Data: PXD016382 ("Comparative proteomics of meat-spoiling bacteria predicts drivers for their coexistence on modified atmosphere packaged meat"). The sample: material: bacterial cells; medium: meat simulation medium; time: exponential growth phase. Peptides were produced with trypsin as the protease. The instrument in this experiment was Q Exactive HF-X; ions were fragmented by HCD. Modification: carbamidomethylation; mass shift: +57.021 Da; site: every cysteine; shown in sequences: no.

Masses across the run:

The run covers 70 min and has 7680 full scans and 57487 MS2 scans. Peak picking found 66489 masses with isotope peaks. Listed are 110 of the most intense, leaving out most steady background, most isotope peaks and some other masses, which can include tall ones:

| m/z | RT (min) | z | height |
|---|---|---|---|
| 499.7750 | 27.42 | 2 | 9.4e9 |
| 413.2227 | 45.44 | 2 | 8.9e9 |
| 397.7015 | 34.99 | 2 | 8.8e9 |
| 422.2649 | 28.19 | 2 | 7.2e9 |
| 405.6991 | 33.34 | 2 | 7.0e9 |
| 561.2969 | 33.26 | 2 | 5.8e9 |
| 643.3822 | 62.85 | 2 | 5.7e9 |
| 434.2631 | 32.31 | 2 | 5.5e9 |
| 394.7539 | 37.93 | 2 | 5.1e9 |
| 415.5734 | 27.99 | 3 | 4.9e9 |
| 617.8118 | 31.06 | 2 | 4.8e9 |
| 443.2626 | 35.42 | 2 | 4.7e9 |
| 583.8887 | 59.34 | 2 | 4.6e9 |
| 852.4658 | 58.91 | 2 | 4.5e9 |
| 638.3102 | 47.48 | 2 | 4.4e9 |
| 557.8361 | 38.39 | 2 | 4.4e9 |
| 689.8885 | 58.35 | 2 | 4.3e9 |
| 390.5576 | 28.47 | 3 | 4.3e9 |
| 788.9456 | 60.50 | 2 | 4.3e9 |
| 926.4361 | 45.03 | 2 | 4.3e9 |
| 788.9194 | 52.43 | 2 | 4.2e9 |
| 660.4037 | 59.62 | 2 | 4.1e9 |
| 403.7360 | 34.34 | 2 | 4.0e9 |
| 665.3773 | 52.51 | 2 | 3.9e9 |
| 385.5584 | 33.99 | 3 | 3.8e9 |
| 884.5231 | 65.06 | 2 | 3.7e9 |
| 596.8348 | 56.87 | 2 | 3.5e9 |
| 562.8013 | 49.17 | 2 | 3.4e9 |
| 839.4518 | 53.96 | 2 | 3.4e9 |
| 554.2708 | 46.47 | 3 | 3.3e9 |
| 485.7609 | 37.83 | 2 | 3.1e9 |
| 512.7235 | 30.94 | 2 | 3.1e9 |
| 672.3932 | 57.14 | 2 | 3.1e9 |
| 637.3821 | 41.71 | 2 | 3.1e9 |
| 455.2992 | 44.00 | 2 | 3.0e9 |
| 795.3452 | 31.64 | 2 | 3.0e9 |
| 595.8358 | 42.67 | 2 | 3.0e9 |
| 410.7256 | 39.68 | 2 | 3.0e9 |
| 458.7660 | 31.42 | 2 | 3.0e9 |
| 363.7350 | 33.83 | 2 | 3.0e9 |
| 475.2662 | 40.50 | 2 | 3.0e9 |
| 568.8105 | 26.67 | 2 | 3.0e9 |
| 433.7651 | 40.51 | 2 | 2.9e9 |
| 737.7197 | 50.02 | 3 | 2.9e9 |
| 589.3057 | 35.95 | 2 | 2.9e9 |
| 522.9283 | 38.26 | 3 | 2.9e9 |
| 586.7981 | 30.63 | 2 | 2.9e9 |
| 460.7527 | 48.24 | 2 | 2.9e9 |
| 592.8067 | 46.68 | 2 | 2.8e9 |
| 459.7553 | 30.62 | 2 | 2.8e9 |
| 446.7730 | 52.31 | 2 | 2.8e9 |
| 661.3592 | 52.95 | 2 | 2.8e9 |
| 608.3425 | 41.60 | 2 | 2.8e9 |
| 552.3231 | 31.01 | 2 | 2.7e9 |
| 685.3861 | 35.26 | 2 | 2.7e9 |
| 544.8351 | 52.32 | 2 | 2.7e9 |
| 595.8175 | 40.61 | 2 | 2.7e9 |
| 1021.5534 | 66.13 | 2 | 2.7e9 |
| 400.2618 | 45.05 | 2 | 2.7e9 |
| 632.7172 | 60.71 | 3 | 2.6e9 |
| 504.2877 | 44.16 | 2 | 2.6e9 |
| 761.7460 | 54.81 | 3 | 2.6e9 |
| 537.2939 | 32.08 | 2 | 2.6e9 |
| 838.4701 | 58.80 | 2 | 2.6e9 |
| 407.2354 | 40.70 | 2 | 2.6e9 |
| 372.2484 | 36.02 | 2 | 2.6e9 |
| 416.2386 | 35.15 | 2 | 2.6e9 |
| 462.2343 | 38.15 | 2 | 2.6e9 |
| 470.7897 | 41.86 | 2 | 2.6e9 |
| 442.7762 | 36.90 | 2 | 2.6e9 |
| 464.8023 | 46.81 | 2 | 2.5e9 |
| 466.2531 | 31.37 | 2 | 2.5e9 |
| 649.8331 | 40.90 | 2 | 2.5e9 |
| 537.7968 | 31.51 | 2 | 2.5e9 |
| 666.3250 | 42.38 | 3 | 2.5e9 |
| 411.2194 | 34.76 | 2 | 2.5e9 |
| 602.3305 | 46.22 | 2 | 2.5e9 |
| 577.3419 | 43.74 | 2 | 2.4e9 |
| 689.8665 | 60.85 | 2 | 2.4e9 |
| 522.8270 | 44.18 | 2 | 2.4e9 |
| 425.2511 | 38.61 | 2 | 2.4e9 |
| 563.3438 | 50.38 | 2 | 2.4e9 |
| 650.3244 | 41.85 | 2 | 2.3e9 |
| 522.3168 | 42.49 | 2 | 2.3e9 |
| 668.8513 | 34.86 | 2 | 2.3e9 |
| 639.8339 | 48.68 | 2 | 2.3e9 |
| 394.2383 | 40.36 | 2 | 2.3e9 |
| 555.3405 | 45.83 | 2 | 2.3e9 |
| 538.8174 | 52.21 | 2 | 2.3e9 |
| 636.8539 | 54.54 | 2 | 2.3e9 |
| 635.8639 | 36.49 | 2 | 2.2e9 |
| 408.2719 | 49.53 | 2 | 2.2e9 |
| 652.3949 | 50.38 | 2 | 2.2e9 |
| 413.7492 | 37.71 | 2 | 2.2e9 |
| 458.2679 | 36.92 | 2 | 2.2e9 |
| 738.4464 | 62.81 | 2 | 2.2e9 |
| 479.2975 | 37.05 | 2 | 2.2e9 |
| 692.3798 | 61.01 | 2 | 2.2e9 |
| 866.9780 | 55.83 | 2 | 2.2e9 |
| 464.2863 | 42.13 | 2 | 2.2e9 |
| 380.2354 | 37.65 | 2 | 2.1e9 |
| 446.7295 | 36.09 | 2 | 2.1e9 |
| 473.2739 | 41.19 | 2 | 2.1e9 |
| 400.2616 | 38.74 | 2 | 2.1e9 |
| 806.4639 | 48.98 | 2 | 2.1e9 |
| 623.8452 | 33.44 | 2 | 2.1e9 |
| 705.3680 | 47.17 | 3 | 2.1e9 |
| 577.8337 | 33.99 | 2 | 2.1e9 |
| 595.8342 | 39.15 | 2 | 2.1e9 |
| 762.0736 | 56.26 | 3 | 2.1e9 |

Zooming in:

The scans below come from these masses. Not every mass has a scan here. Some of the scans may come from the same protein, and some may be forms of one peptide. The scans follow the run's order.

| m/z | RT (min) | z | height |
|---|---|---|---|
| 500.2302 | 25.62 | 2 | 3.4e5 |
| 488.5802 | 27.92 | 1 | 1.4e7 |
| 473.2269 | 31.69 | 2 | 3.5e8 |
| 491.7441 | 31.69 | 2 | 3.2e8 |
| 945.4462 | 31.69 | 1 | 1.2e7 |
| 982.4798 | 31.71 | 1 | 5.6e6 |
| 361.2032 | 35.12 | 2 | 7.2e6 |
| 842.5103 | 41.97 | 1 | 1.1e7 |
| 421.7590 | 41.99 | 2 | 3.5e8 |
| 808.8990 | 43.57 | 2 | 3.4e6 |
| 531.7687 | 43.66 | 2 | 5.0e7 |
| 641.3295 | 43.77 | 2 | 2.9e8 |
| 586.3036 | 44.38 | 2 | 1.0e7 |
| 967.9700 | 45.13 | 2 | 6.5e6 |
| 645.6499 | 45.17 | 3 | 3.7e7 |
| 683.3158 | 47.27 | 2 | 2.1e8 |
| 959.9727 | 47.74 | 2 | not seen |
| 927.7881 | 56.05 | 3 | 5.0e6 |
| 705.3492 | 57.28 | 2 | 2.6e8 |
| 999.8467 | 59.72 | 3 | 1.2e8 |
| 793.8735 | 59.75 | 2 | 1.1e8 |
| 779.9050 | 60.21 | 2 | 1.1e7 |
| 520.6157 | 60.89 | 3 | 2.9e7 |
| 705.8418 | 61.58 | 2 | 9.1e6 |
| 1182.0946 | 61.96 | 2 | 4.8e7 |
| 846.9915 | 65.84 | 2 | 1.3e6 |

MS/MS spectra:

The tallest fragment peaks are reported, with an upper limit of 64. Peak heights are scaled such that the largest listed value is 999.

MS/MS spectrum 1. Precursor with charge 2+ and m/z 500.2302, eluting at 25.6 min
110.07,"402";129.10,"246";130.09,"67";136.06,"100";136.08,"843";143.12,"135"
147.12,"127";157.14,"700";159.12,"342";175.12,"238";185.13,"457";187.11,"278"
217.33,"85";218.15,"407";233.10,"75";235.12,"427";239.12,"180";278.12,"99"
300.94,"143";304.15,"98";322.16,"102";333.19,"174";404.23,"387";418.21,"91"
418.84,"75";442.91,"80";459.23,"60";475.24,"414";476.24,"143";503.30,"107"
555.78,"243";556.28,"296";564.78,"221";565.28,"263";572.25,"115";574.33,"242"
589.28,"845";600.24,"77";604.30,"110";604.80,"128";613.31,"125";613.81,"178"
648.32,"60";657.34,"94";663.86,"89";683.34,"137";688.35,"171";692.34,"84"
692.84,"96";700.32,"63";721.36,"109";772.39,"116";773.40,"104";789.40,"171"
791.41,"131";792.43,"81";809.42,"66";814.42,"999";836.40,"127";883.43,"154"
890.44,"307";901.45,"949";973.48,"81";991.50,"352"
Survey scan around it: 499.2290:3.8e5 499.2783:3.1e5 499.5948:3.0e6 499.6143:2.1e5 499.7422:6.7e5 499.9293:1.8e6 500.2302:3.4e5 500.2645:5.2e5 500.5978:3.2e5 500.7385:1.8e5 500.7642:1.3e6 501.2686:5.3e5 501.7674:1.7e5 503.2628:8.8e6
Explained peaks: 129.10: y1-H2O, 130.09: y1-NH3, 136.08: imm(Y), 147.12: y1, 218.15: y2, 574.33: y6, 721.36: y7, 772.39: y8-CH4SO, 836.40: y8
Top candidate: YN[+0.9840]M[+15.9949]VAADAK (70%); else another sequence or form (30%)

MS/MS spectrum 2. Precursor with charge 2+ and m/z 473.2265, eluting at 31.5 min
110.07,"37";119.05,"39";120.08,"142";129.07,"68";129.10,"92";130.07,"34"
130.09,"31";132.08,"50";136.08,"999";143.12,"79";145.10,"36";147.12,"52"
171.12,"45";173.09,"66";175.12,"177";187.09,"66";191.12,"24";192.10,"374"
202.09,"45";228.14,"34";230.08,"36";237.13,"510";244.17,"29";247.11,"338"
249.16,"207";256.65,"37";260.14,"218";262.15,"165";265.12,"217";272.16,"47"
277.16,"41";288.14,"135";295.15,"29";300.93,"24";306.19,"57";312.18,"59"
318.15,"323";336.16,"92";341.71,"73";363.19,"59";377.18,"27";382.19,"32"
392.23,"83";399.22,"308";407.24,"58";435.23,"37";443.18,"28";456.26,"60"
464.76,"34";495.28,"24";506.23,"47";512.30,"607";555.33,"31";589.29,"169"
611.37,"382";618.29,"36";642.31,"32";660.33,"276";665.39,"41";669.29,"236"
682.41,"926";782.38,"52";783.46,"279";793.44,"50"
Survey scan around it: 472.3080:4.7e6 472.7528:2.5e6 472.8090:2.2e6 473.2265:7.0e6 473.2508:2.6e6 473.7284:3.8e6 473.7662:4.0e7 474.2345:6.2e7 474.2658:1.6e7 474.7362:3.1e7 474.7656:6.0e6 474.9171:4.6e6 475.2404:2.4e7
Explained peaks: 136.08: imm(Y), 175.12: y1, 249.16: a2, 262.15: y2, 277.16: b2, 377.18: y3, 506.23: y4, 669.29: y5, 782.38: y6
Top candidate: YLYEDSR (99%)

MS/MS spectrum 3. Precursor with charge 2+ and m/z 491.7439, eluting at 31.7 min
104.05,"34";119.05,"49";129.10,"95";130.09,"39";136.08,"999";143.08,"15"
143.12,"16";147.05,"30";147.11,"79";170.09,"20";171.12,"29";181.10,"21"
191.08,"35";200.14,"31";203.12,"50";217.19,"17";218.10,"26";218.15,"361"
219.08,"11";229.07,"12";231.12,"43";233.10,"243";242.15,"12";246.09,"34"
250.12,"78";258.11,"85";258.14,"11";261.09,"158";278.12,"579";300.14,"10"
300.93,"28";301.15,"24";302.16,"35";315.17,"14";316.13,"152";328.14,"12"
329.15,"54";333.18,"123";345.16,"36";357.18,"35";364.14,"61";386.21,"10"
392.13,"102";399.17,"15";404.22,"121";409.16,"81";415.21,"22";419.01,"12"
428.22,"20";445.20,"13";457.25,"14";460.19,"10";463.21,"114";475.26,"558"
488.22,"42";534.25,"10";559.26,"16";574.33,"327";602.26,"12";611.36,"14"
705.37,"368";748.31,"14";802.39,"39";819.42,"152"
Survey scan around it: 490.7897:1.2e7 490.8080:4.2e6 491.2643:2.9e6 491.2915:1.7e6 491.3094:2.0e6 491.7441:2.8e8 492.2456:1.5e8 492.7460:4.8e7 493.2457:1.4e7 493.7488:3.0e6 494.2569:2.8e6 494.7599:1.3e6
Explained peaks: 104.05: imm(M), 129.10: y1-H2O, 130.09: y1-NH3, 136.08: imm(Y), 143.08: int(AA), 143.12: int(VA-CO), 147.11: y1, 171.12: int(VA), 200.14: y2-H2O, 203.12: int(MV-CO), 218.15: y2, 231.12: int(MV), 242.15: int(VAA), 246.09: int(NM), 250.12: a2, 258.11: int(AAD), 261.09: b2-NH3, 278.12: b2, 302.16: int(MVA), 315.17: y3-H2O, 329.15: int(AADA), 333.18: y3, 345.16: int(NMV), 357.18: int(VAAD), 386.21: y4-H2O, 392.13: b3-NH3, 404.22: y4, 409.16: b3, 457.25: y5-H2O, 475.26: y5, 574.33: y6, 705.37: y7, 748.31: b7-NH3, 802.39: y8-NH3, 819.42: y8
Top candidate: YNMVAADAK (99%)

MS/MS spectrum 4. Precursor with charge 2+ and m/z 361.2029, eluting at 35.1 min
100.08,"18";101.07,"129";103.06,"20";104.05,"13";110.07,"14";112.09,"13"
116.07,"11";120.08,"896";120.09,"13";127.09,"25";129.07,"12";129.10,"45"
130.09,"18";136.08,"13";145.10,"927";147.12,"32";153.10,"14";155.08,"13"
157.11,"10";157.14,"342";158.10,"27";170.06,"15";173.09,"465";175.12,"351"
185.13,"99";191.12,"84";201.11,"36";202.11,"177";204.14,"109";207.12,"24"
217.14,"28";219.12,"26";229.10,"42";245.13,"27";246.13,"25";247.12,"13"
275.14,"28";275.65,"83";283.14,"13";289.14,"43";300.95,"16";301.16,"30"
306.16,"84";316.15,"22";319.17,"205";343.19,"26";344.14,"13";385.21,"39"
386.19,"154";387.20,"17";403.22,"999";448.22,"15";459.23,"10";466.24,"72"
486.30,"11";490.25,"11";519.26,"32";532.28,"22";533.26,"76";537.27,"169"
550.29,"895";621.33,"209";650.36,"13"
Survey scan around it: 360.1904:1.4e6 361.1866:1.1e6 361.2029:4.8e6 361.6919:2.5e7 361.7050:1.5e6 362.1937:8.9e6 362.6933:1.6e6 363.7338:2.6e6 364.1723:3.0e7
Explained peaks: 120.08: imm(F), 129.10: y1-H2O, 130.09: y1-NH3, 147.12: y1, 157.14: a2, 185.13: b2, 204.14: y2, 301.16: y3-H2O, 319.17: y3, 448.22: y4-H2O, 466.24: y4, 537.27: y5, 650.36: y6
Top candidate: ALAFN[+0.9840]GK (95%)

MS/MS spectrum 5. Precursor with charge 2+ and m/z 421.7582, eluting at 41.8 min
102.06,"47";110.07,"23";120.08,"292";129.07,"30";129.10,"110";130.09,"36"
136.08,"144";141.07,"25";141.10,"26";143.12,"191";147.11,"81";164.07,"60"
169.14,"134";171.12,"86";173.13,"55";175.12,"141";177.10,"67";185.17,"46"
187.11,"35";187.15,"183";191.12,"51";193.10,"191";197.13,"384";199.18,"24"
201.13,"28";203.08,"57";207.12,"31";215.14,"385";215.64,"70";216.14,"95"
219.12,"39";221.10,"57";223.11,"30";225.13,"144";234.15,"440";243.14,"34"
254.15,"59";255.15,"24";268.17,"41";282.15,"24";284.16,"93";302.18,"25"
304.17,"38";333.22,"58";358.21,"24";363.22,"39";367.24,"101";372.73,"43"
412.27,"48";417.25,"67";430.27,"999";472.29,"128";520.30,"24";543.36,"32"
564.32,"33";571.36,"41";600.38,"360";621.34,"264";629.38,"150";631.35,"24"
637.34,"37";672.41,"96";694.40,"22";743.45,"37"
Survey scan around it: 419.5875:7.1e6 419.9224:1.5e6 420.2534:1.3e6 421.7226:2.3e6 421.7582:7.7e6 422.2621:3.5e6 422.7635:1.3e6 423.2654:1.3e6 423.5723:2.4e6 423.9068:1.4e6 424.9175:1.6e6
Explained peaks: 102.06: a1, 129.10: y1-H2O, 130.09: y1-NH3, 147.11: y1, 169.14: int(PV-CO), 187.11: int(VS), 197.13: int(PV), 215.14: a2, 215.64: y4++, 216.14: y2-H2O, 225.13: b2-H2O, 234.15: y2, 243.14: b2, 268.17: int(GLP), 282.15: b3-H2O, 284.16: int(PVS), 333.22: y3, 367.24: int(GLPV), 412.27: y4-H2O, 430.27: y4, 543.36: y5, 600.38: y6
Top candidate: ELGLPVSK (99%)
Another precursor seems to contribute: VATVSLPR [z=2] - 171.12: b2, 175.12: y1, 472.29: y4, 571.36: y5, 672.41: y6, 743.45: y7

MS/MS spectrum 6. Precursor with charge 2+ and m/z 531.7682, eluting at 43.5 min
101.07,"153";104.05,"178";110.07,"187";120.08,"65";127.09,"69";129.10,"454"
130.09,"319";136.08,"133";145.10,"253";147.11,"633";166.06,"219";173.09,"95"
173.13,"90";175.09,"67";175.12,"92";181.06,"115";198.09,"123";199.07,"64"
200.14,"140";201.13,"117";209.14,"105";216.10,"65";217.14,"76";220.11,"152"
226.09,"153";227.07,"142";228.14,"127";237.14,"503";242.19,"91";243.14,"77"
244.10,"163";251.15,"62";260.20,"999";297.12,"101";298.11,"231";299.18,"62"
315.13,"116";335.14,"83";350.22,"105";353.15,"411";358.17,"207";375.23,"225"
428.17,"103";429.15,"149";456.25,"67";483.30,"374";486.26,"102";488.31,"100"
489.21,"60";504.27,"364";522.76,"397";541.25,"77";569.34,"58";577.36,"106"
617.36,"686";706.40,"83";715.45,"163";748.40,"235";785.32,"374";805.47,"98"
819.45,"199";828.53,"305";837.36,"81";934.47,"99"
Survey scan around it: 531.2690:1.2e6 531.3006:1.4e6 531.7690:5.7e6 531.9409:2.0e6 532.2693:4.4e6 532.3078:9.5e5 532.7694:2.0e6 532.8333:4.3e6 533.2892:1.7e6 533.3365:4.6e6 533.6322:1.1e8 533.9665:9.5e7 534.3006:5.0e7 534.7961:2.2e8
Explained peaks: 101.07: a1, 104.05: imm(M), 129.10: y1-H2O, 130.09: y1-NH3, 147.11: y1, 216.10: a2, 226.09: b2-H2O, 227.07: b2-NH3, 242.19: y2-H2O, 243.14: int(LE), 244.10: b2, 260.20: y2, 297.12: b3-H2O, 298.11: b3-NH3, 315.13: b3, 358.17: int(LED), 375.23: y3, 428.17: b4-H2O, 429.15: b4-NH3, 486.26: y4-H2O, 489.21: int(MLED), 504.27: y4, 522.76: precursor-H2O++, 541.25: b5-H2O, 617.36: y5, 748.40: y6, 785.32: b7-H2O, 934.47: y8
Top candidate: QDAMLEDLK (99%)

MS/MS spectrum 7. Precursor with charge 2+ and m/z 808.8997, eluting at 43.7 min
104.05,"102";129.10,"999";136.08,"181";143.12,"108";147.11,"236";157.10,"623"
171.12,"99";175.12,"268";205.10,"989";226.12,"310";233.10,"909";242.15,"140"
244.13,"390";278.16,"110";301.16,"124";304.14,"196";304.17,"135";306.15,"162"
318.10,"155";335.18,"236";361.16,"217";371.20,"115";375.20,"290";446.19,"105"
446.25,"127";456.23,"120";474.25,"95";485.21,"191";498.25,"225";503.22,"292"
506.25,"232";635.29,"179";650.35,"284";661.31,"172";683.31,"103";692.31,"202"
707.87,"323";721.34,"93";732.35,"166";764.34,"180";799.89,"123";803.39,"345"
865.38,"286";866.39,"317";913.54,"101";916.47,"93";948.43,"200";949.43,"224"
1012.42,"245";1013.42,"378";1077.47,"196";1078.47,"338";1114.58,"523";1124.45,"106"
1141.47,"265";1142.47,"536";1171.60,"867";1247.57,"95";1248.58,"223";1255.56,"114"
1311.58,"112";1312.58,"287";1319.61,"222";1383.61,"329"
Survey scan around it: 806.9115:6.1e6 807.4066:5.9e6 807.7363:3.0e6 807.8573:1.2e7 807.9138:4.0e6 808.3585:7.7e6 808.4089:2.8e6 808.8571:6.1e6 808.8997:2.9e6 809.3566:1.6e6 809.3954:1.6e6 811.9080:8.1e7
Explained peaks: 104.05: imm(M), 129.10: y1-H2O, 136.08: imm(Y), 147.11: y1, 278.16: y2, 306.15: int(AAY), 318.10: b3, 335.18: y3, 446.19: b4, 485.21: b5-H2O, 498.25: y4, 503.22: b5, 650.35: y12++, 661.31: y5, 683.31: b7-H2O, 707.87: y13++, 732.35: y6, 799.89: precursor-H2O++, 803.39: y7, 916.47: y8, 1114.58: y10, 1171.60: y11
Top candidate: SDDKGPTIAAYYGMK (99%)

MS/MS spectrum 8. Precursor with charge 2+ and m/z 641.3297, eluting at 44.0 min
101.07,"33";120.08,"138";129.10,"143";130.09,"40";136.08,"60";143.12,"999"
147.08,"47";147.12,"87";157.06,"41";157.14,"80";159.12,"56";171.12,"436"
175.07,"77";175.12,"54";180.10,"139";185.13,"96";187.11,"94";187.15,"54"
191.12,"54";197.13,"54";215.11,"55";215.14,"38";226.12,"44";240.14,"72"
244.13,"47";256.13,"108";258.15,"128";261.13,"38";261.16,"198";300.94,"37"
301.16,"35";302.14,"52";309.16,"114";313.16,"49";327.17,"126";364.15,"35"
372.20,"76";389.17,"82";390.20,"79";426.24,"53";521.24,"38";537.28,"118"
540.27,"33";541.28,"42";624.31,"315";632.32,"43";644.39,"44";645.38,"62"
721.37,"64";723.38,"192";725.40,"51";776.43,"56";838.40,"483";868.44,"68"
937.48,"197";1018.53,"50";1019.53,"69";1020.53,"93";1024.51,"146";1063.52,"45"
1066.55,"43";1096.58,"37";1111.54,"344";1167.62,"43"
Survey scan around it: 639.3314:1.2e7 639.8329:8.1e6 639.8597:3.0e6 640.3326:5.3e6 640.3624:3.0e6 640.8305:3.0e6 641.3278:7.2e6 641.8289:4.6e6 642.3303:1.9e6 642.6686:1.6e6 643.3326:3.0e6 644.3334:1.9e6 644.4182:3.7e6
Explained peaks: 120.08: imm(F), 129.10: y1-H2O, 130.09: y1-NH3, 143.12: a2, 147.08: int(SS-CO), 147.12: y1, 157.06: int(SS-H2O), 159.12: int(SV-CO), 171.12: b2, 175.07: int(SS), 187.11: int(SV), 215.11: int(VD), 240.14: b3-H2O, 244.13: y2-NH3, 258.15: b3, 261.16: y2, 302.14: int(SVD), 327.17: b4-H2O, 364.15: int(SFE), 372.20: y3-H2O, 389.17: int(SSVD), 390.20: y3, 426.24: b5-H2O, 537.28: y4, 624.31: y5, 632.32: precursor-H2O++, 723.38: y6, 838.40: y7, 937.48: y8, 1024.51: y9, 1111.54: y10
Top candidate: GISSVDVSFENK (99%)

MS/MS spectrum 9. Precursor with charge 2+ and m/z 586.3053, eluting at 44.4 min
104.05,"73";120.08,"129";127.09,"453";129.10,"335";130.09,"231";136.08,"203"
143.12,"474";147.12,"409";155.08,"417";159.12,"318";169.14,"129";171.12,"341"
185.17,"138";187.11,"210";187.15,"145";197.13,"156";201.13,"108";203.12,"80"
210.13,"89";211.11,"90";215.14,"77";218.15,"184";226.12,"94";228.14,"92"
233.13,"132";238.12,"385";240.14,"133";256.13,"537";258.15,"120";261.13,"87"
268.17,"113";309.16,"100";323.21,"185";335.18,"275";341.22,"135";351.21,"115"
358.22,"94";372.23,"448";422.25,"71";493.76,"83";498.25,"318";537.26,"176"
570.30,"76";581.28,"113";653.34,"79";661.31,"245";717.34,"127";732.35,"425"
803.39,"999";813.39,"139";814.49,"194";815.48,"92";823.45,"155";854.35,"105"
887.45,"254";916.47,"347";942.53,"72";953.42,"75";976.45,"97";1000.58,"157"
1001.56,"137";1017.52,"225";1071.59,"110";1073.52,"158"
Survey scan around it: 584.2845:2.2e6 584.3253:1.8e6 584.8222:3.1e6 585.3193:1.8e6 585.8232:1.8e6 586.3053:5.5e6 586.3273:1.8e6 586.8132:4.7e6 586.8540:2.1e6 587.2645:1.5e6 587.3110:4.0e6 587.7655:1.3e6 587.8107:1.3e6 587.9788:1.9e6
Compared with scan 7, this peptide measures about 445.19 Da lighter. Shared peaks include that scan's y1, y3, y4, y5, y6, y7 and y8.
Explained peaks: 104.05: imm(M), 127.09: a2, 129.10: y1-H2O, 130.09: y1-NH3, 136.08: imm(Y), 147.12: y1, 155.08: b2, 187.15: int(TI-CO), 197.13: int(TI-H2O), 215.14: int(TI), 228.14: a3, 238.12: b3-H2O, 256.13: b3, 261.13: y2-NH3, 335.18: y3, 351.21: b4-H2O, 422.25: b5-H2O, 498.25: y4, 661.31: y5, 732.35: y6, 803.39: y7, 916.47: y8, 1017.52: y9
Top candidate: GPTIAAYYGMK (99%)

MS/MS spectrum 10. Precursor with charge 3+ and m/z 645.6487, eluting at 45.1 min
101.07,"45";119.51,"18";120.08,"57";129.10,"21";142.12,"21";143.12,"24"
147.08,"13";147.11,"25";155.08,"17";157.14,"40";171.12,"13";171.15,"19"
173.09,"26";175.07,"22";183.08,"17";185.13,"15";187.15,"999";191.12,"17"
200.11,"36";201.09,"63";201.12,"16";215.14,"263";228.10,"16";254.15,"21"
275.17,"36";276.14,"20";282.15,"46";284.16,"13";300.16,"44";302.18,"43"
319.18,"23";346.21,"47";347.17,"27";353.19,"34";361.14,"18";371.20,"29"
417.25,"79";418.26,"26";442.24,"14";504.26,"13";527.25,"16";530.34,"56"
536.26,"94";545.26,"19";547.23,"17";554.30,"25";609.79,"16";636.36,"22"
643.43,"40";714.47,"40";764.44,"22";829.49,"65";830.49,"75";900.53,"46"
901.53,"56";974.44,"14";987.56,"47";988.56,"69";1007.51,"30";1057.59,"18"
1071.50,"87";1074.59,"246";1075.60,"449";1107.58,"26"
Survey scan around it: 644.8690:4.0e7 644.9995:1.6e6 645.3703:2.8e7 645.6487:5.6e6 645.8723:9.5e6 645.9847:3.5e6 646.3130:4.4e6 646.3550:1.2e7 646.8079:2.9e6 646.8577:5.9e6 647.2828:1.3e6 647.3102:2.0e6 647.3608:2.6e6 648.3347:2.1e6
Explained peaks: 101.07: imm(Q), 120.08: imm(F), 129.10: y1-H2O, 147.11: y1, 173.09: a2, 183.08: b2-H2O, 201.09: b2, 275.17: y2, 282.15: b3-H2O, 300.16: b3, 353.19: b4-H2O, 371.20: b4, 504.26: y10-CH4SO++, 527.25: y10-H2O++, 536.26: y10++, 609.79: y11++, 974.44: y9, 1007.51: y10-CH4SO, 1071.50: y10
Top candidate: EAVAFGAAFPGAADTM[+15.9949]HQK (90%)
Another precursor seems to contribute: TISSADALIAAGAK [z=2] - 215.14: b2, 302.18: b3, 346.21: y4, 417.25: y5, 530.34: y6, 643.43: y7, 714.47: y8, 829.49: y9, 900.53: y10, 987.56: y11, 1074.59: y12

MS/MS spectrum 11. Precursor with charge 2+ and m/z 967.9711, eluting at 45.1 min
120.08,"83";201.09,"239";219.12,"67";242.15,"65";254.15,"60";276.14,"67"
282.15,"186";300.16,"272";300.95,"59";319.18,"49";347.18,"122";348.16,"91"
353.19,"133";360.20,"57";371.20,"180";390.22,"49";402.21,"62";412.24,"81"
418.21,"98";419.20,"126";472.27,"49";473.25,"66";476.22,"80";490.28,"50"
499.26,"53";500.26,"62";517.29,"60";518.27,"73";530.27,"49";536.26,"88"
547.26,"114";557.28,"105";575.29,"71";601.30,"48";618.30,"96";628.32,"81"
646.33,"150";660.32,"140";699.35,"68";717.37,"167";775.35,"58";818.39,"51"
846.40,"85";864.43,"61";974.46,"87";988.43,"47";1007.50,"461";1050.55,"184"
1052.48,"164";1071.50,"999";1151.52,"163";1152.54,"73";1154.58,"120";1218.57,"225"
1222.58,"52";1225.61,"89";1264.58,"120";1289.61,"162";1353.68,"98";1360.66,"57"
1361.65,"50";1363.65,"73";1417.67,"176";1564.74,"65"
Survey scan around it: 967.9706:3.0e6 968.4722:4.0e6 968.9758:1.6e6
Same neutral mass as scan 10, at another charge and at about the same time. Recurring here: scan 10's b2, b3, b4, y9, y10 and y10++.
Explained peaks: 120.08: imm(F), 201.09: b2, 219.12: int(AF), 242.15: int(AVA), 276.14: int(AFG), 282.15: b3-H2O, 300.16: b3, 347.18: int(AFGA), 353.19: b4-H2O, 371.20: b4, 412.24: y3, 490.28: a5, 500.26: b5-H2O, 518.27: b5, 536.26: y10++, 557.28: b6-H2O, 575.29: b6, 628.32: b7-H2O, 646.33: b7, 660.32: y5, 699.35: b8-H2O, 717.37: b8, 775.35: y6, 818.39: y16++, 846.40: y7, 864.43: b9, 974.46: y9, 1007.50: y10-CH4SO, 1071.50: y10, 1154.58: y11-CH4SO, 1218.57: y11, 1225.61: y12-CH4SO, 1289.61: y12, 1353.68: y14-CH4SO, 1360.66: y13, 1417.67: y14, 1564.74: y15
Top candidate: EAVAFGAAFPGAADTM[+15.9949]HQK (99%)

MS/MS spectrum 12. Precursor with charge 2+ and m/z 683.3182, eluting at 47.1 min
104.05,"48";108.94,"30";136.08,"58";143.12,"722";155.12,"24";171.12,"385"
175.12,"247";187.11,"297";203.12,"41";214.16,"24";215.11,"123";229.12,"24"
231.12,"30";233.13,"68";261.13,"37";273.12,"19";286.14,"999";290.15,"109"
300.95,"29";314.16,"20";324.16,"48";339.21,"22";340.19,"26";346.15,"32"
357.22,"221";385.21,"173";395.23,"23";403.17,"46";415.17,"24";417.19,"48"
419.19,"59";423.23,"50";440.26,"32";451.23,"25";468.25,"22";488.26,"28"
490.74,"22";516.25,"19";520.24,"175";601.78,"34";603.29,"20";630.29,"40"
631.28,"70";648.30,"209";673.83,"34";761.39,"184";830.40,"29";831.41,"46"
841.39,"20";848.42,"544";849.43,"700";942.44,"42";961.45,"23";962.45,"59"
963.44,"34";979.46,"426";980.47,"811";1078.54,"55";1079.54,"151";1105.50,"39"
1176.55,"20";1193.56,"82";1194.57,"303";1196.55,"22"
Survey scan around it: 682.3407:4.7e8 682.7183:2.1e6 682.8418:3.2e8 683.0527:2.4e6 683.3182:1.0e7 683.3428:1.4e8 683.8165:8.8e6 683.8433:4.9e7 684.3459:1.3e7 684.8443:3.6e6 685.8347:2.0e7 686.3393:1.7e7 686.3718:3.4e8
Explained peaks: 104.05: imm(M), 136.08: imm(Y), 233.13: a2, 261.13: b2, 290.15: y5++, 601.78: y10++, 841.39: y7, 942.44: y8, 1105.50: y9
Top candidate: YPYTFDMTEAK (90%)
Another precursor seems to contribute: GIDVMSLQTEDR [z=2] - 171.12: b2, 175.12: y1, 286.14: b3, 385.21: b4, 419.19: y3, 516.25: b5, 520.24: y4, 603.29: b6, 648.30: y5, 761.39: y6, 848.42: y7, 979.46: y8, 1078.54: y9, 1193.56: y10

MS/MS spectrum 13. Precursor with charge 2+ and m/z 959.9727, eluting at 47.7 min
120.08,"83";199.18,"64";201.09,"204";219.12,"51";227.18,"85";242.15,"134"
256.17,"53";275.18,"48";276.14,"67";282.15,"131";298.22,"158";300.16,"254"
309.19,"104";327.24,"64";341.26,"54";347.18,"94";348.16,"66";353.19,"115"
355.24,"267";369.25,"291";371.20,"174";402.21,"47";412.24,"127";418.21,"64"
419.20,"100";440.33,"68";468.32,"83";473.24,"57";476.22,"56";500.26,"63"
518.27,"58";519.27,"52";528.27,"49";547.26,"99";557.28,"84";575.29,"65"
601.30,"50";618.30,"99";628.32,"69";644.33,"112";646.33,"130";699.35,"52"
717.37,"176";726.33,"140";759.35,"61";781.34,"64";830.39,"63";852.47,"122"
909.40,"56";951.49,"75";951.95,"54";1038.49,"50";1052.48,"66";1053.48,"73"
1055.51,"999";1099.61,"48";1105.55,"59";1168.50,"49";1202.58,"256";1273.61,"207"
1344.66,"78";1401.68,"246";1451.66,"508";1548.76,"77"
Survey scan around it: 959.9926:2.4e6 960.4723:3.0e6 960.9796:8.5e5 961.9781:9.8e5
Relative to scan 10, this peptide measures about 15.99 Da lighter. The peaks in common include that scan's b2, b3, b4 and y2. Moved by the same mass: that scan's y10 to 1055.51.
Explained peaks: 120.08: imm(F), 201.09: b2, 219.12: int(AF), 242.15: int(AVA), 275.18: y2, 276.14: int(AFG), 282.15: b3-H2O, 300.16: b3, 347.18: int(AFGA), 353.19: b4-H2O, 371.20: b4, 412.24: y3, 500.26: b5-H2O, 518.27: b5, 557.28: b6-H2O, 575.29: b6, 628.32: b7-H2O, 644.33: y5, 646.33: b7, 699.35: b8-H2O, 717.37: b8, 759.35: y6, 830.39: y7, 1038.49: y10-NH3, 1055.51: y10, 1202.58: y11, 1273.61: y12, 1344.66: y13, 1401.68: y14, 1548.76: y15
Top candidate: EAVAFGAAFPGAADTMHQK (99%)
Another precursor seems to contribute: LIAAVPSVDTSVCSQESR [z=2] - 227.18: b2, 298.22: b3, 369.25: b4, 468.32: b5, 1053.48: y9, 1168.50: y10, 1451.66: y13

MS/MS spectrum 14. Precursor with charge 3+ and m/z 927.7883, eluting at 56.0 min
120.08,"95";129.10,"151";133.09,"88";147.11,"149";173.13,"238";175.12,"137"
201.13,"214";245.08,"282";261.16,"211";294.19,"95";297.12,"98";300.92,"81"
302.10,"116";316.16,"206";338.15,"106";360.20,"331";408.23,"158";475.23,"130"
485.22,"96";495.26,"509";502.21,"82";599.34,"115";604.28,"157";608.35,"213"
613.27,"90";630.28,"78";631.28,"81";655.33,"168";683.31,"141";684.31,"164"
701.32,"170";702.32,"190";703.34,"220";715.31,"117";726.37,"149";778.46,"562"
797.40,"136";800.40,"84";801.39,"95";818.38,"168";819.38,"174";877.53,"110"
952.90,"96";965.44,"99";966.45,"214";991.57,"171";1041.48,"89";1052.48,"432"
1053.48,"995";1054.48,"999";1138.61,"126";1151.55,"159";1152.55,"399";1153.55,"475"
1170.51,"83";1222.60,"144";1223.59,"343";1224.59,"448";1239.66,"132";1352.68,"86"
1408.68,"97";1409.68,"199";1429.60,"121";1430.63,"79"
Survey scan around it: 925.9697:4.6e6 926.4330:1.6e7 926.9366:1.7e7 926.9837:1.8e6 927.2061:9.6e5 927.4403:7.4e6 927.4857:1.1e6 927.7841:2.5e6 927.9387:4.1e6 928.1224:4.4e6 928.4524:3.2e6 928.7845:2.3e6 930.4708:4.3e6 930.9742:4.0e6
Explained peaks: 120.08: imm(F), 129.10: y1-H2O, 147.11: y1, 261.16: y2, 338.15: b3, 408.23: y3, 485.22: b4, 495.26: y4, 608.35: y5, 655.33: b6, 715.31: b14++, 726.37: b7, 778.46: y7, 797.40: b8, 877.53: y8, 991.57: y9, 1041.48: b10, 1138.61: y10, 1170.51: b11, 1222.60: y23++, 1239.66: y11, 1429.60: b14
Top candidate: AEHFGIAAEDESGDLTM[+15.9949]NVGLLSFNK (99%)
Another precursor seems to contribute: SLDEGQAVSFDVEDGQR [z=2] - 175.12: y1, 201.13: b2, 316.16: b3, 360.20: y3, 475.23: y4, 604.28: y5, 701.32: b7, 818.38: y7, 965.44: y8, 1052.48: y9, 1151.55: y10

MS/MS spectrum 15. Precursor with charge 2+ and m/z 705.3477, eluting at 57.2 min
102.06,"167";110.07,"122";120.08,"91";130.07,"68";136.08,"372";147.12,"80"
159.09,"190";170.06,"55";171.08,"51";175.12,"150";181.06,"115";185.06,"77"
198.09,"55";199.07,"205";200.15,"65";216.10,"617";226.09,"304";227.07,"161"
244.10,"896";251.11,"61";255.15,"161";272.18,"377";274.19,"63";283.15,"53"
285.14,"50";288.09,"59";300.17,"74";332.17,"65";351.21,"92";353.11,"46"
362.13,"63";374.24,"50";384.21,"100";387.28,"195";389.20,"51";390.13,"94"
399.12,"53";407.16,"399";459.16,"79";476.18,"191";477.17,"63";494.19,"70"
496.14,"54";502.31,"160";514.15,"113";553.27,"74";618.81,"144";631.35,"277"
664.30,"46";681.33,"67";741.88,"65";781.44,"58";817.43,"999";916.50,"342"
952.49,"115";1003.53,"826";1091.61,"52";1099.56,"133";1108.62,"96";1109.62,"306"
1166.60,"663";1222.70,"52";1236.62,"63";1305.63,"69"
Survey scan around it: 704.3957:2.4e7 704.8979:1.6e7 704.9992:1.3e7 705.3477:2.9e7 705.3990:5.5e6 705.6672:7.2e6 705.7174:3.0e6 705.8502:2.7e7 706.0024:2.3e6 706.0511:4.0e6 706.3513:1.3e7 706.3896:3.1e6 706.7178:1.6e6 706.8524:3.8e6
Explained peaks: 102.06: imm(E), 136.08: imm(Y), 159.09: imm(W), 175.12: y1, 216.10: a2, 226.09: b2-H2O, 227.07: b2-NH3, 244.10: b2, 251.11: int(YS), 274.19: y2, 387.28: y3, 390.13: b3-NH3, 407.16: b3, 476.18: b4-H2O, 494.19: b4, 502.31: y4, 631.35: y5, 817.43: y6, 916.50: y7, 1003.53: y8, 1166.60: y9
Top candidate: NEYSVWEDLVR (99%)
Another precursor seems to contribute: EDGDDVFVHFSAIQSDGFK [z=3] - 147.12: y1, 351.21: y3, 553.27: y5, 681.33: y6, 952.49: y9, 1099.56: y10, 1236.62: y11

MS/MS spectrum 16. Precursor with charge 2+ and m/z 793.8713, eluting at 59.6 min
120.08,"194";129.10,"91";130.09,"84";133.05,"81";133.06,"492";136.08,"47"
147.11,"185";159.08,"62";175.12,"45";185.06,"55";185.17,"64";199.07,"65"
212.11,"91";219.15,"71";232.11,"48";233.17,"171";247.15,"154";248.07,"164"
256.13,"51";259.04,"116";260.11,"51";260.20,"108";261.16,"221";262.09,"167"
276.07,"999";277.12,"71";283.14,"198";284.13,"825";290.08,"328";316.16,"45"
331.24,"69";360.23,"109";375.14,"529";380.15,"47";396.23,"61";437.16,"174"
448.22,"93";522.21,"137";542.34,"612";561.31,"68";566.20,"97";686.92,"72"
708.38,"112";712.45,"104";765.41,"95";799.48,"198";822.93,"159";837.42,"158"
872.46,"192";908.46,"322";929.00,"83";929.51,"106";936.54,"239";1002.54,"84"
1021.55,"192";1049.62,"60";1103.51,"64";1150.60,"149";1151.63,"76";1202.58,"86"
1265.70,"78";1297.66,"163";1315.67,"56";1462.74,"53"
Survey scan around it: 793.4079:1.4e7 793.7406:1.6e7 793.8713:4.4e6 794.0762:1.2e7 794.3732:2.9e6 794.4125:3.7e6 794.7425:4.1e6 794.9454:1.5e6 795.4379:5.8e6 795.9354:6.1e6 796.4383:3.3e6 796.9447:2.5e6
Explained peaks: 120.08: imm(F), 133.05: a1, 175.12: y1, 262.09: a2, 290.08: b2, 437.16: b3, 448.22: y4, 561.31: y5, 566.20: b4, 708.38: y6, 837.42: y7, 908.46: y8, 1021.55: y9, 1297.66: y11
Top candidate: CEFELAEFISGER (99%)
Another precursor seems to contribute: DCVFLVDTYDTLHSGIPNAIK [z=3] - 147.11: y1, 260.20: y2, 276.07: b2, 331.24: y3, 375.14: b3, 522.21: b4, 542.34: y5, 712.45: y7, 799.48: y8, 936.54: y9, 1049.62: y10, 1265.70: y12

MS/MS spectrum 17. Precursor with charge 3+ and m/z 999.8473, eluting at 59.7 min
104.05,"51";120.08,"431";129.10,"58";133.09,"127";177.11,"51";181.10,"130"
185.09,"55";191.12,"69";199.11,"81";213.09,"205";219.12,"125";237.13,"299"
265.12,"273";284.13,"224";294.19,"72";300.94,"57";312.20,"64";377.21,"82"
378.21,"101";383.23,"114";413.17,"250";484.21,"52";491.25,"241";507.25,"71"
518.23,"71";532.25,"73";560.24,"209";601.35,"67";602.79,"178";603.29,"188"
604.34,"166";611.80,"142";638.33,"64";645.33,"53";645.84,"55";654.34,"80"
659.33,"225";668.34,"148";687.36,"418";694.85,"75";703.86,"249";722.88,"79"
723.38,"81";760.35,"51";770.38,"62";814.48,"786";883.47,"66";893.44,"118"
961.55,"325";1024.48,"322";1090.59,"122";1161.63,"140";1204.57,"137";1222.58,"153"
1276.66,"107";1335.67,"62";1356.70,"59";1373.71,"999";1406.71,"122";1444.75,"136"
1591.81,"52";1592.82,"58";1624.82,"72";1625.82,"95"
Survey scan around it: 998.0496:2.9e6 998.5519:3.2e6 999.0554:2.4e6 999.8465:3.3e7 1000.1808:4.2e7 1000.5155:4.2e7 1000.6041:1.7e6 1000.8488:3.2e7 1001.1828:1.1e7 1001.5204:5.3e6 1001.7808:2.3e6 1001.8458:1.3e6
Explained peaks: 104.05: imm(M), 120.08: imm(F), 129.10: y1-H2O, 181.10: int(PT-H2O), 185.09: int(PD-CO), 191.12: int(AF-CO), 199.11: int(PT), 213.09: int(PD), 219.12: int(AF), 237.13: a2, 265.12: b2, 284.13: int(APD), 294.19: int(PTI-H2O), 312.20: int(PTI), 377.21: y3, 378.21: b3, 383.23: int(PTIA), 413.17: int(PDAE), 491.25: y4, 507.25: b4, 518.23: int(KEEM), 560.24: int(PDAEF), 601.35: int(PTIAFA), 602.79: b10-H2O++, 603.29: b10-H2O++ 13C, 604.34: y5, 611.80: b10++, 659.33: b11-H2O++, 668.34: b11++, 687.36: y12++, 694.85: b12-H2O++, 703.86: b12++, 722.88: y13++, 723.38: y13++ 13C, 814.48: y7, 893.44: b7, 961.55: y8, 1024.48: b8, 1090.59: y9, 1161.63: y10, 1204.57: b10-H2O, 1222.58: b10, 1276.66: y11, 1335.67: b11, 1373.71: y12, 1406.71: b12, 1444.75: y13, 1591.81: y14, 1592.82: y14 13C, 1624.82: b14, 1625.82: b14 13C
Top candidate: TYLEKEEMPTIAFAPDAEFPIINTEK (99%)

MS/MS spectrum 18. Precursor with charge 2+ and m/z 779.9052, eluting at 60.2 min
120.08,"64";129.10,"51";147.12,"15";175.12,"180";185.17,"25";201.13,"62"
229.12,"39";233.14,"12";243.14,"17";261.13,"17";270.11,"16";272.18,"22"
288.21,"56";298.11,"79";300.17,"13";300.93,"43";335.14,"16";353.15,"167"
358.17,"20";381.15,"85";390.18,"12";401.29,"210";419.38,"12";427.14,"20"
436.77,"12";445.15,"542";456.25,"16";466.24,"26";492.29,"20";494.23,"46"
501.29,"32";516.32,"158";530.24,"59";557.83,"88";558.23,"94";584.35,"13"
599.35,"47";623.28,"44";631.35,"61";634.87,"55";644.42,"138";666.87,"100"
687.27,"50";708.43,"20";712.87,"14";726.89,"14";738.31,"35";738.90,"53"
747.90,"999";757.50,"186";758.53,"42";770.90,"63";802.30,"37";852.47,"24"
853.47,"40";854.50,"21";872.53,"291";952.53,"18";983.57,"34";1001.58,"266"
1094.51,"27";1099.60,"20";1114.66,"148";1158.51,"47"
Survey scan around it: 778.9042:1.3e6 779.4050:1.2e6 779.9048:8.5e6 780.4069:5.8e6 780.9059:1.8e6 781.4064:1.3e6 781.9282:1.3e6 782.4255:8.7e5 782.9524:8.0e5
Explained peaks: 175.12: y1, 201.13: int(DL-CO), 229.12: int(DL), 233.14: int(M[+15.9949]L-CO), 243.14: int(LE), 261.13: int(M[+15.9949]L), 270.11: a3, 288.21: y2, 298.11: b3, 358.17: int(LED), 381.15: b4-CH4SO, 390.18: int(M[+15.9949]LE), 401.29: y3, 427.14: b4-H2O, 436.77: y7++, 445.15: b4, 492.29: y8-H2O++, 494.23: b5-CH4SO, 501.29: y8++, 516.32: y4, 530.24: a5, 557.83: y9++, 558.23: b5, 599.35: y10-CH4SO++, 623.28: b6-CH4SO, 631.35: y10++, 634.87: y11-CH4SO++, 644.42: y5, 666.87: y11++, 687.27: b6, 738.31: b7-CH4SO, 747.90: precursor-CH4SO++, 757.50: y6, 770.90: precursor-H2O++, 802.30: b7, 872.53: y7, 983.57: y8-H2O, 1001.58: y8, 1094.51: b10-CH4SO, 1114.66: y9, 1158.51: b10
Top candidate: [-17.0265]-QDAM[+15.9949]LEDLKDLLR (99%)

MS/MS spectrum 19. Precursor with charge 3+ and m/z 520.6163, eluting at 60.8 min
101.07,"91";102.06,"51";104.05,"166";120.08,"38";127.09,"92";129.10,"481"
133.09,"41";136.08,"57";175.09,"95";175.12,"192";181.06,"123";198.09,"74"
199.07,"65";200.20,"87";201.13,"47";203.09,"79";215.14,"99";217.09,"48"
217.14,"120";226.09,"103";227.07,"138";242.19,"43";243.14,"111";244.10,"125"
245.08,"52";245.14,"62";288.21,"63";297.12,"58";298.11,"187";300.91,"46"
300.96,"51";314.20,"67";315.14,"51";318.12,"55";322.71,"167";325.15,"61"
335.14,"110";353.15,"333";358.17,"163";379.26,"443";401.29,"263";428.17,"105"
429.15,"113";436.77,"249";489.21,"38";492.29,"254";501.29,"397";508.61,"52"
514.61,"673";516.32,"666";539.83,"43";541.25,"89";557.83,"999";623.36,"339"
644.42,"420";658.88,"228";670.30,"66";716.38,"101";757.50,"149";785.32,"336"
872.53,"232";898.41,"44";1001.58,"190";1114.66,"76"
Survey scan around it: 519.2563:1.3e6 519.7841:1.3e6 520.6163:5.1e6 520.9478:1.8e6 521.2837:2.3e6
Compared with scan 6, this peptide measures about 497.31 Da heavier. Shared peaks include that scan's b2 and b3. Shifted by that mass: scan 6's y1 to 644.42 (y5 here), y2 to 757.50 (y6 here), y3 to 872.53 (y7 here), y4 to 1001.58 (y8 here), y5 to 1114.66 (y9 here).
Explained peaks: 101.07: a1, 102.06: imm(E), 104.05: imm(M), 175.09: int(AM-CO), 175.12: y1, 203.09: int(AM), 215.14: int(LE-CO), 217.09: int(ED-CO), 217.14: int(ML-CO), 226.09: b2-H2O, 227.07: b2-NH3, 242.19: int(LK), 243.14: int(LE), 244.10: b2, 245.08: int(ED), 245.14: int(ML), 288.21: y2, 297.12: b3-H2O, 298.11: b3-NH3, 314.20: y5-NH3++, 315.14: b3, 318.12: int(DAM), 322.71: y5++, 358.17: int(LED), 379.26: y6++, 401.29: y3, 428.17: b4-H2O, 429.15: b4-NH3, 436.77: y7++, 489.21: int(MLED), 492.29: y8-H2O++, 501.29: y8++, 514.61: precursor-H2O+++, 516.32: y4, 541.25: b5-H2O, 557.83: y9++, 623.36: y10++, 644.42: y5, 658.88: y11++, 670.30: b6-H2O, 716.38: y12++, 757.50: y6, 785.32: b7-H2O, 872.53: y7, 898.41: b8-H2O, 1001.58: y8, 1114.66: y9
Top candidate: QDAMLEDLKDLLR (99%)

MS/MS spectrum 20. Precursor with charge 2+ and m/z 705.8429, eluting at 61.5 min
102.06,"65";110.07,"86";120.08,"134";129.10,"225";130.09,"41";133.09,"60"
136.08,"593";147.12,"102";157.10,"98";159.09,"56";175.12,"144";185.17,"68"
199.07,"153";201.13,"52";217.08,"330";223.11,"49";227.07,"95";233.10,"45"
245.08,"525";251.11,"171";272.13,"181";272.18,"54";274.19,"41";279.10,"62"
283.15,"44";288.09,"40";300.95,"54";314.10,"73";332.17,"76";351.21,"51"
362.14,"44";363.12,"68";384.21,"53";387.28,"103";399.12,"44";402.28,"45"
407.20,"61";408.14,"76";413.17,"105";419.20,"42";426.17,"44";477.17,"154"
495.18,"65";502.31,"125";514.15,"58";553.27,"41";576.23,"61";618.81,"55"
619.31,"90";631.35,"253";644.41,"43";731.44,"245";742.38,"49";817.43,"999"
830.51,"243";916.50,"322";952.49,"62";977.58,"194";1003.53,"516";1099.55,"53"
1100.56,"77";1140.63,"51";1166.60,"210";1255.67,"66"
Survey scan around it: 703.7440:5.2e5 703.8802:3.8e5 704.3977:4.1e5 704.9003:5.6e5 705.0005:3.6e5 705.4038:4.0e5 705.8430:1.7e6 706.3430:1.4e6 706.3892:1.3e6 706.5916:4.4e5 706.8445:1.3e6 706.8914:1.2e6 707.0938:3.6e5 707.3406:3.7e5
Relative to scan 15, the neutral mass is about 0.99 Da heavier. Shared peaks include that scan's y2, y3, y4, y5, y6, y7, y8 and y9. Shifted by that mass: scan 15's b2 to 245.08, b3 to 408.14, b4 to 495.18.
Explained peaks: 102.06: imm(E), 136.08: imm(Y), 159.09: imm(W), 175.12: y1, 217.08: a2, 223.11: int(YS-CO), 227.07: b2-H2O, 233.10: int(YS-H2O), 245.08: b2, 251.11: int(YS), 274.19: y2, 387.28: y3, 408.14: b3, 477.17: b4-H2O, 495.18: b4, 502.31: y4, 576.23: b5-H2O, 631.35: y5, 817.43: y6, 916.50: y7, 1003.53: y8, 1166.60: y9
Top candidate: N[+0.9840]EYSVWEDLVR (98%)

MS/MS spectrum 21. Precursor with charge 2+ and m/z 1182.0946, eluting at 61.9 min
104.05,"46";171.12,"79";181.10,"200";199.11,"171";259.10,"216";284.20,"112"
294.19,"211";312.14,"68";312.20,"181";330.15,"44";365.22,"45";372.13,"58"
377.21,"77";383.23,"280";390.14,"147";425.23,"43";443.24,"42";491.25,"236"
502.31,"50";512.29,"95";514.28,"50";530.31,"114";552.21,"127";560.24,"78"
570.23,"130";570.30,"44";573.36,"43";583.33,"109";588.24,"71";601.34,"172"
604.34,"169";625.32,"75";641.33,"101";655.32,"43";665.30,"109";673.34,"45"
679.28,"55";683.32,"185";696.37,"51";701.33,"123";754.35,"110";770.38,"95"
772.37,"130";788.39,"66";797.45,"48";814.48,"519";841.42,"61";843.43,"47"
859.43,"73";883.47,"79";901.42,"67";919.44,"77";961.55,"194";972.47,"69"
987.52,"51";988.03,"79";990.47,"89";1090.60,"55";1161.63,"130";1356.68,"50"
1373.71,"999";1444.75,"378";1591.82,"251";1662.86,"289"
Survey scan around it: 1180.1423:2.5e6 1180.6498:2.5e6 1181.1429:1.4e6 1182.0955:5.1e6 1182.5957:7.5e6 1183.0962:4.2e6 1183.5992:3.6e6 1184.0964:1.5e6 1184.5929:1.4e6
Relative to scan 17, this peptide measures about 634.35 Da lighter. Recurring here: scan 17's y5, y7, y8, y9, y10, y12, y13 and y14. Shifted by that mass: that scan's b7 to 259.10 (b2 here), b8 to 390.14 (b3 here), b10 to 588.24 (b5 here), b11 to 701.33 (b6 here), b12 to 772.37 (b7 here).
Explained peaks: 104.05: imm(M), 171.12: int(PT-CO), 181.10: int(PT-H2O), 199.11: int(PT), 259.10: b2, 294.19: int(PTI-H2O), 312.20: int(PTI), 372.13: b3-H2O, 377.21: y3, 383.23: int(PTIA), 390.14: b3, 443.24: int(MPTI), 491.25: y4, 530.31: int(PTIAF), 560.24: a5, 570.23: b5-H2O, 588.24: b5, 601.34: int(PTIAFA), 604.34: y5, 673.34: a6, 683.32: b6-H2O, 701.33: b6, 754.35: b7-H2O, 772.37: b7, 797.45: y7-NH3, 814.48: y7, 901.42: b8-H2O, 919.44: b8, 961.55: y8, 972.47: b9-H2O, 987.52: y18++, 988.03: y18++ 13C, 990.47: b9, 1090.60: y9, 1161.63: y10, 1356.68: y12-NH3, 1373.71: y12, 1444.75: y13, 1591.82: y14, 1662.86: y15
Top candidate: EEMPTIAFAPDAEFPIINTEK (99%)

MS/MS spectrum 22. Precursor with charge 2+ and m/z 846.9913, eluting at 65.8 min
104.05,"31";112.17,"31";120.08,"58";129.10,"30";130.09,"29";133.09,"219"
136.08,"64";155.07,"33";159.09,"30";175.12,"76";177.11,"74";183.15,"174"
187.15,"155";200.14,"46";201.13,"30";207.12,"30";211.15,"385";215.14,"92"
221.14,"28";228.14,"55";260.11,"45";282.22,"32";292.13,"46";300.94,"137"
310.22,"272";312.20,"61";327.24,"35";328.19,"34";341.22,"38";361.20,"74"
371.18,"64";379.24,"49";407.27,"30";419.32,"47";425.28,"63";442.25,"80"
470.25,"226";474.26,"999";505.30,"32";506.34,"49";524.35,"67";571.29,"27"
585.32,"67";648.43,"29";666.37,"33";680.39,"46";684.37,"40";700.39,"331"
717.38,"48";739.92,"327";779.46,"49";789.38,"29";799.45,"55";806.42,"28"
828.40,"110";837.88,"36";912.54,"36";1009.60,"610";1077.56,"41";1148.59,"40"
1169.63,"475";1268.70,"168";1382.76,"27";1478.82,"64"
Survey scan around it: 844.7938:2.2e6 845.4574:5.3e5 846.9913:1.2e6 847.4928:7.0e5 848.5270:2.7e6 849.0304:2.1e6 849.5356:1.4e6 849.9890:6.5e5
Explained peaks: 159.09: imm(W), 175.12: y1, 183.15: int(LP-CO), 187.15: a2, 211.15: int(LP), 215.14: b2, 260.11: int(VC), 310.22: int(PLV), 312.20: b3, 361.20: y2, 371.18: int(CPL), 407.27: b4-H2O, 425.28: b4, 470.25: int(PLVC), 505.30: y8++, 506.34: b5-H2O, 524.35: b5, 585.32: y9++, 666.37: b6-H2O, 680.39: int(PLVCPL), 684.37: b6, 700.39: y5, 739.92: y12++, 799.45: y6, 912.54: y7, 1009.60: y8, 1169.63: y9, 1268.70: y10, 1478.82: y12
Top candidate: TLPLVCPLVPLEWR (99%)

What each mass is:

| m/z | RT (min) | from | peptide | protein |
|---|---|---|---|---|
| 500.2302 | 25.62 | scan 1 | YN[+0.9840]M[+15.9949]VAADAK (uncertain) | Dipeptidase PepV (A0A1D2LZC5), if the peptide is right |
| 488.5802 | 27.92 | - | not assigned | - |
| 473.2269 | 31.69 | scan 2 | YLYEDSR | Dipeptidase PepV (A0A1D2LZC5) |
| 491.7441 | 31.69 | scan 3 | YNMVAADAK | Dipeptidase PepV (A0A1D2LZC5) |
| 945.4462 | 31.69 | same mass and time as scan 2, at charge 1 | YLYEDSR | Dipeptidase PepV (A0A1D2LZC5) |
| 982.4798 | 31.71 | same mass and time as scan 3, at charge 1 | YNMVAADAK | Dipeptidase PepV (A0A1D2LZC5) |
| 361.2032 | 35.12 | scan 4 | ALAFN[+0.9840]GK | Dipeptidase PepV (A0A1D2LZC5) |
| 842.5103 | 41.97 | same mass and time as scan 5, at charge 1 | ELGLPVSK | Dipeptidase PepV (A0A1D2LZC5) |
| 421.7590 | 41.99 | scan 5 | ELGLPVSK | Dipeptidase PepV (A0A1D2LZC5) |
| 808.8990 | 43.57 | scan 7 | SDDKGPTIAAYYGMK | Dipeptidase PepV (A0A1D2LZC5) |
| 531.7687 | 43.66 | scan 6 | QDAMLEDLK | Dipeptidase PepV (A0A1D2LZC5) |
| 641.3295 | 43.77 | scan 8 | GISSVDVSFENK | Dipeptidase PepV (A0A1D2LZC5) |
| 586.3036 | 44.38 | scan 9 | GPTIAAYYGMK | Dipeptidase PepV (A0A1D2LZC5) |
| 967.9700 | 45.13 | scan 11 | EAVAFGAAFPGAADTM[+15.9949]HQK | Dipeptidase PepV (A0A1D2LZC5) |
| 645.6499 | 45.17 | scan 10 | EAVAFGAAFPGAADTM[+15.9949]HQK | Dipeptidase PepV (A0A1D2LZC5) |
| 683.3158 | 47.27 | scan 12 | YPYTFDMTEAK | Dipeptidase PepV (A0A1D2LZC5) |
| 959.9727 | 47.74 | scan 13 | EAVAFGAAFPGAADTMHQK | Dipeptidase PepV (A0A1D2LZC5) |
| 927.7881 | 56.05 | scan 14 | AEHFGIAAEDESGDLTM[+15.9949]NVGLLSFNK | Dipeptidase PepV (A0A1D2LZC5) |
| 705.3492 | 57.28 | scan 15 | NEYSVWEDLVR | Dipeptidase PepV (A0A1D2LZC5) |
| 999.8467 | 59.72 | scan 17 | TYLEKEEMPTIAFAPDAEFPIINTEK | Dipeptidase PepV (A0A1D2LZC5) |
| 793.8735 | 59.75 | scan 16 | CEFELAEFISGER | Dipeptidase PepV (A0A1D2LZC5) |
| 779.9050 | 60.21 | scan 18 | [-17.0265]-QDAM[+15.9949]LEDLKDLLR | Dipeptidase PepV (A0A1D2LZC5) |
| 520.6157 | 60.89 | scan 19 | QDAMLEDLKDLLR | Dipeptidase PepV (A0A1D2LZC5) |
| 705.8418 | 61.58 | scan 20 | N[+0.9840]EYSVWEDLVR | Dipeptidase PepV (A0A1D2LZC5) |
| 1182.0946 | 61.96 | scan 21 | EEMPTIAFAPDAEFPIINTEK | Dipeptidase PepV (A0A1D2LZC5) |
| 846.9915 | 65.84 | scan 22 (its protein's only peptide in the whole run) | TLPLVCPLVPLEWR | DUF393 domain-containing protein (A0A1D2K6U2) (rests on one peptide) |

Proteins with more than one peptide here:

- Scans 2, 3, 4, 5, 6, 7, 8, 9, 10, 11, 12, 13, 14, 15, 16, 17, 18, 19, 20 and 21: 16 peptides of Dipeptidase PepV (CNY62_01645, A0A1D2LZC5). These scans cover residues 14-26, 118-132, 136-143, 162-199, 205-226, 309-341, 352-362, 369-375 and 425-454 of its 468 residues. Scan 1 may belong here too.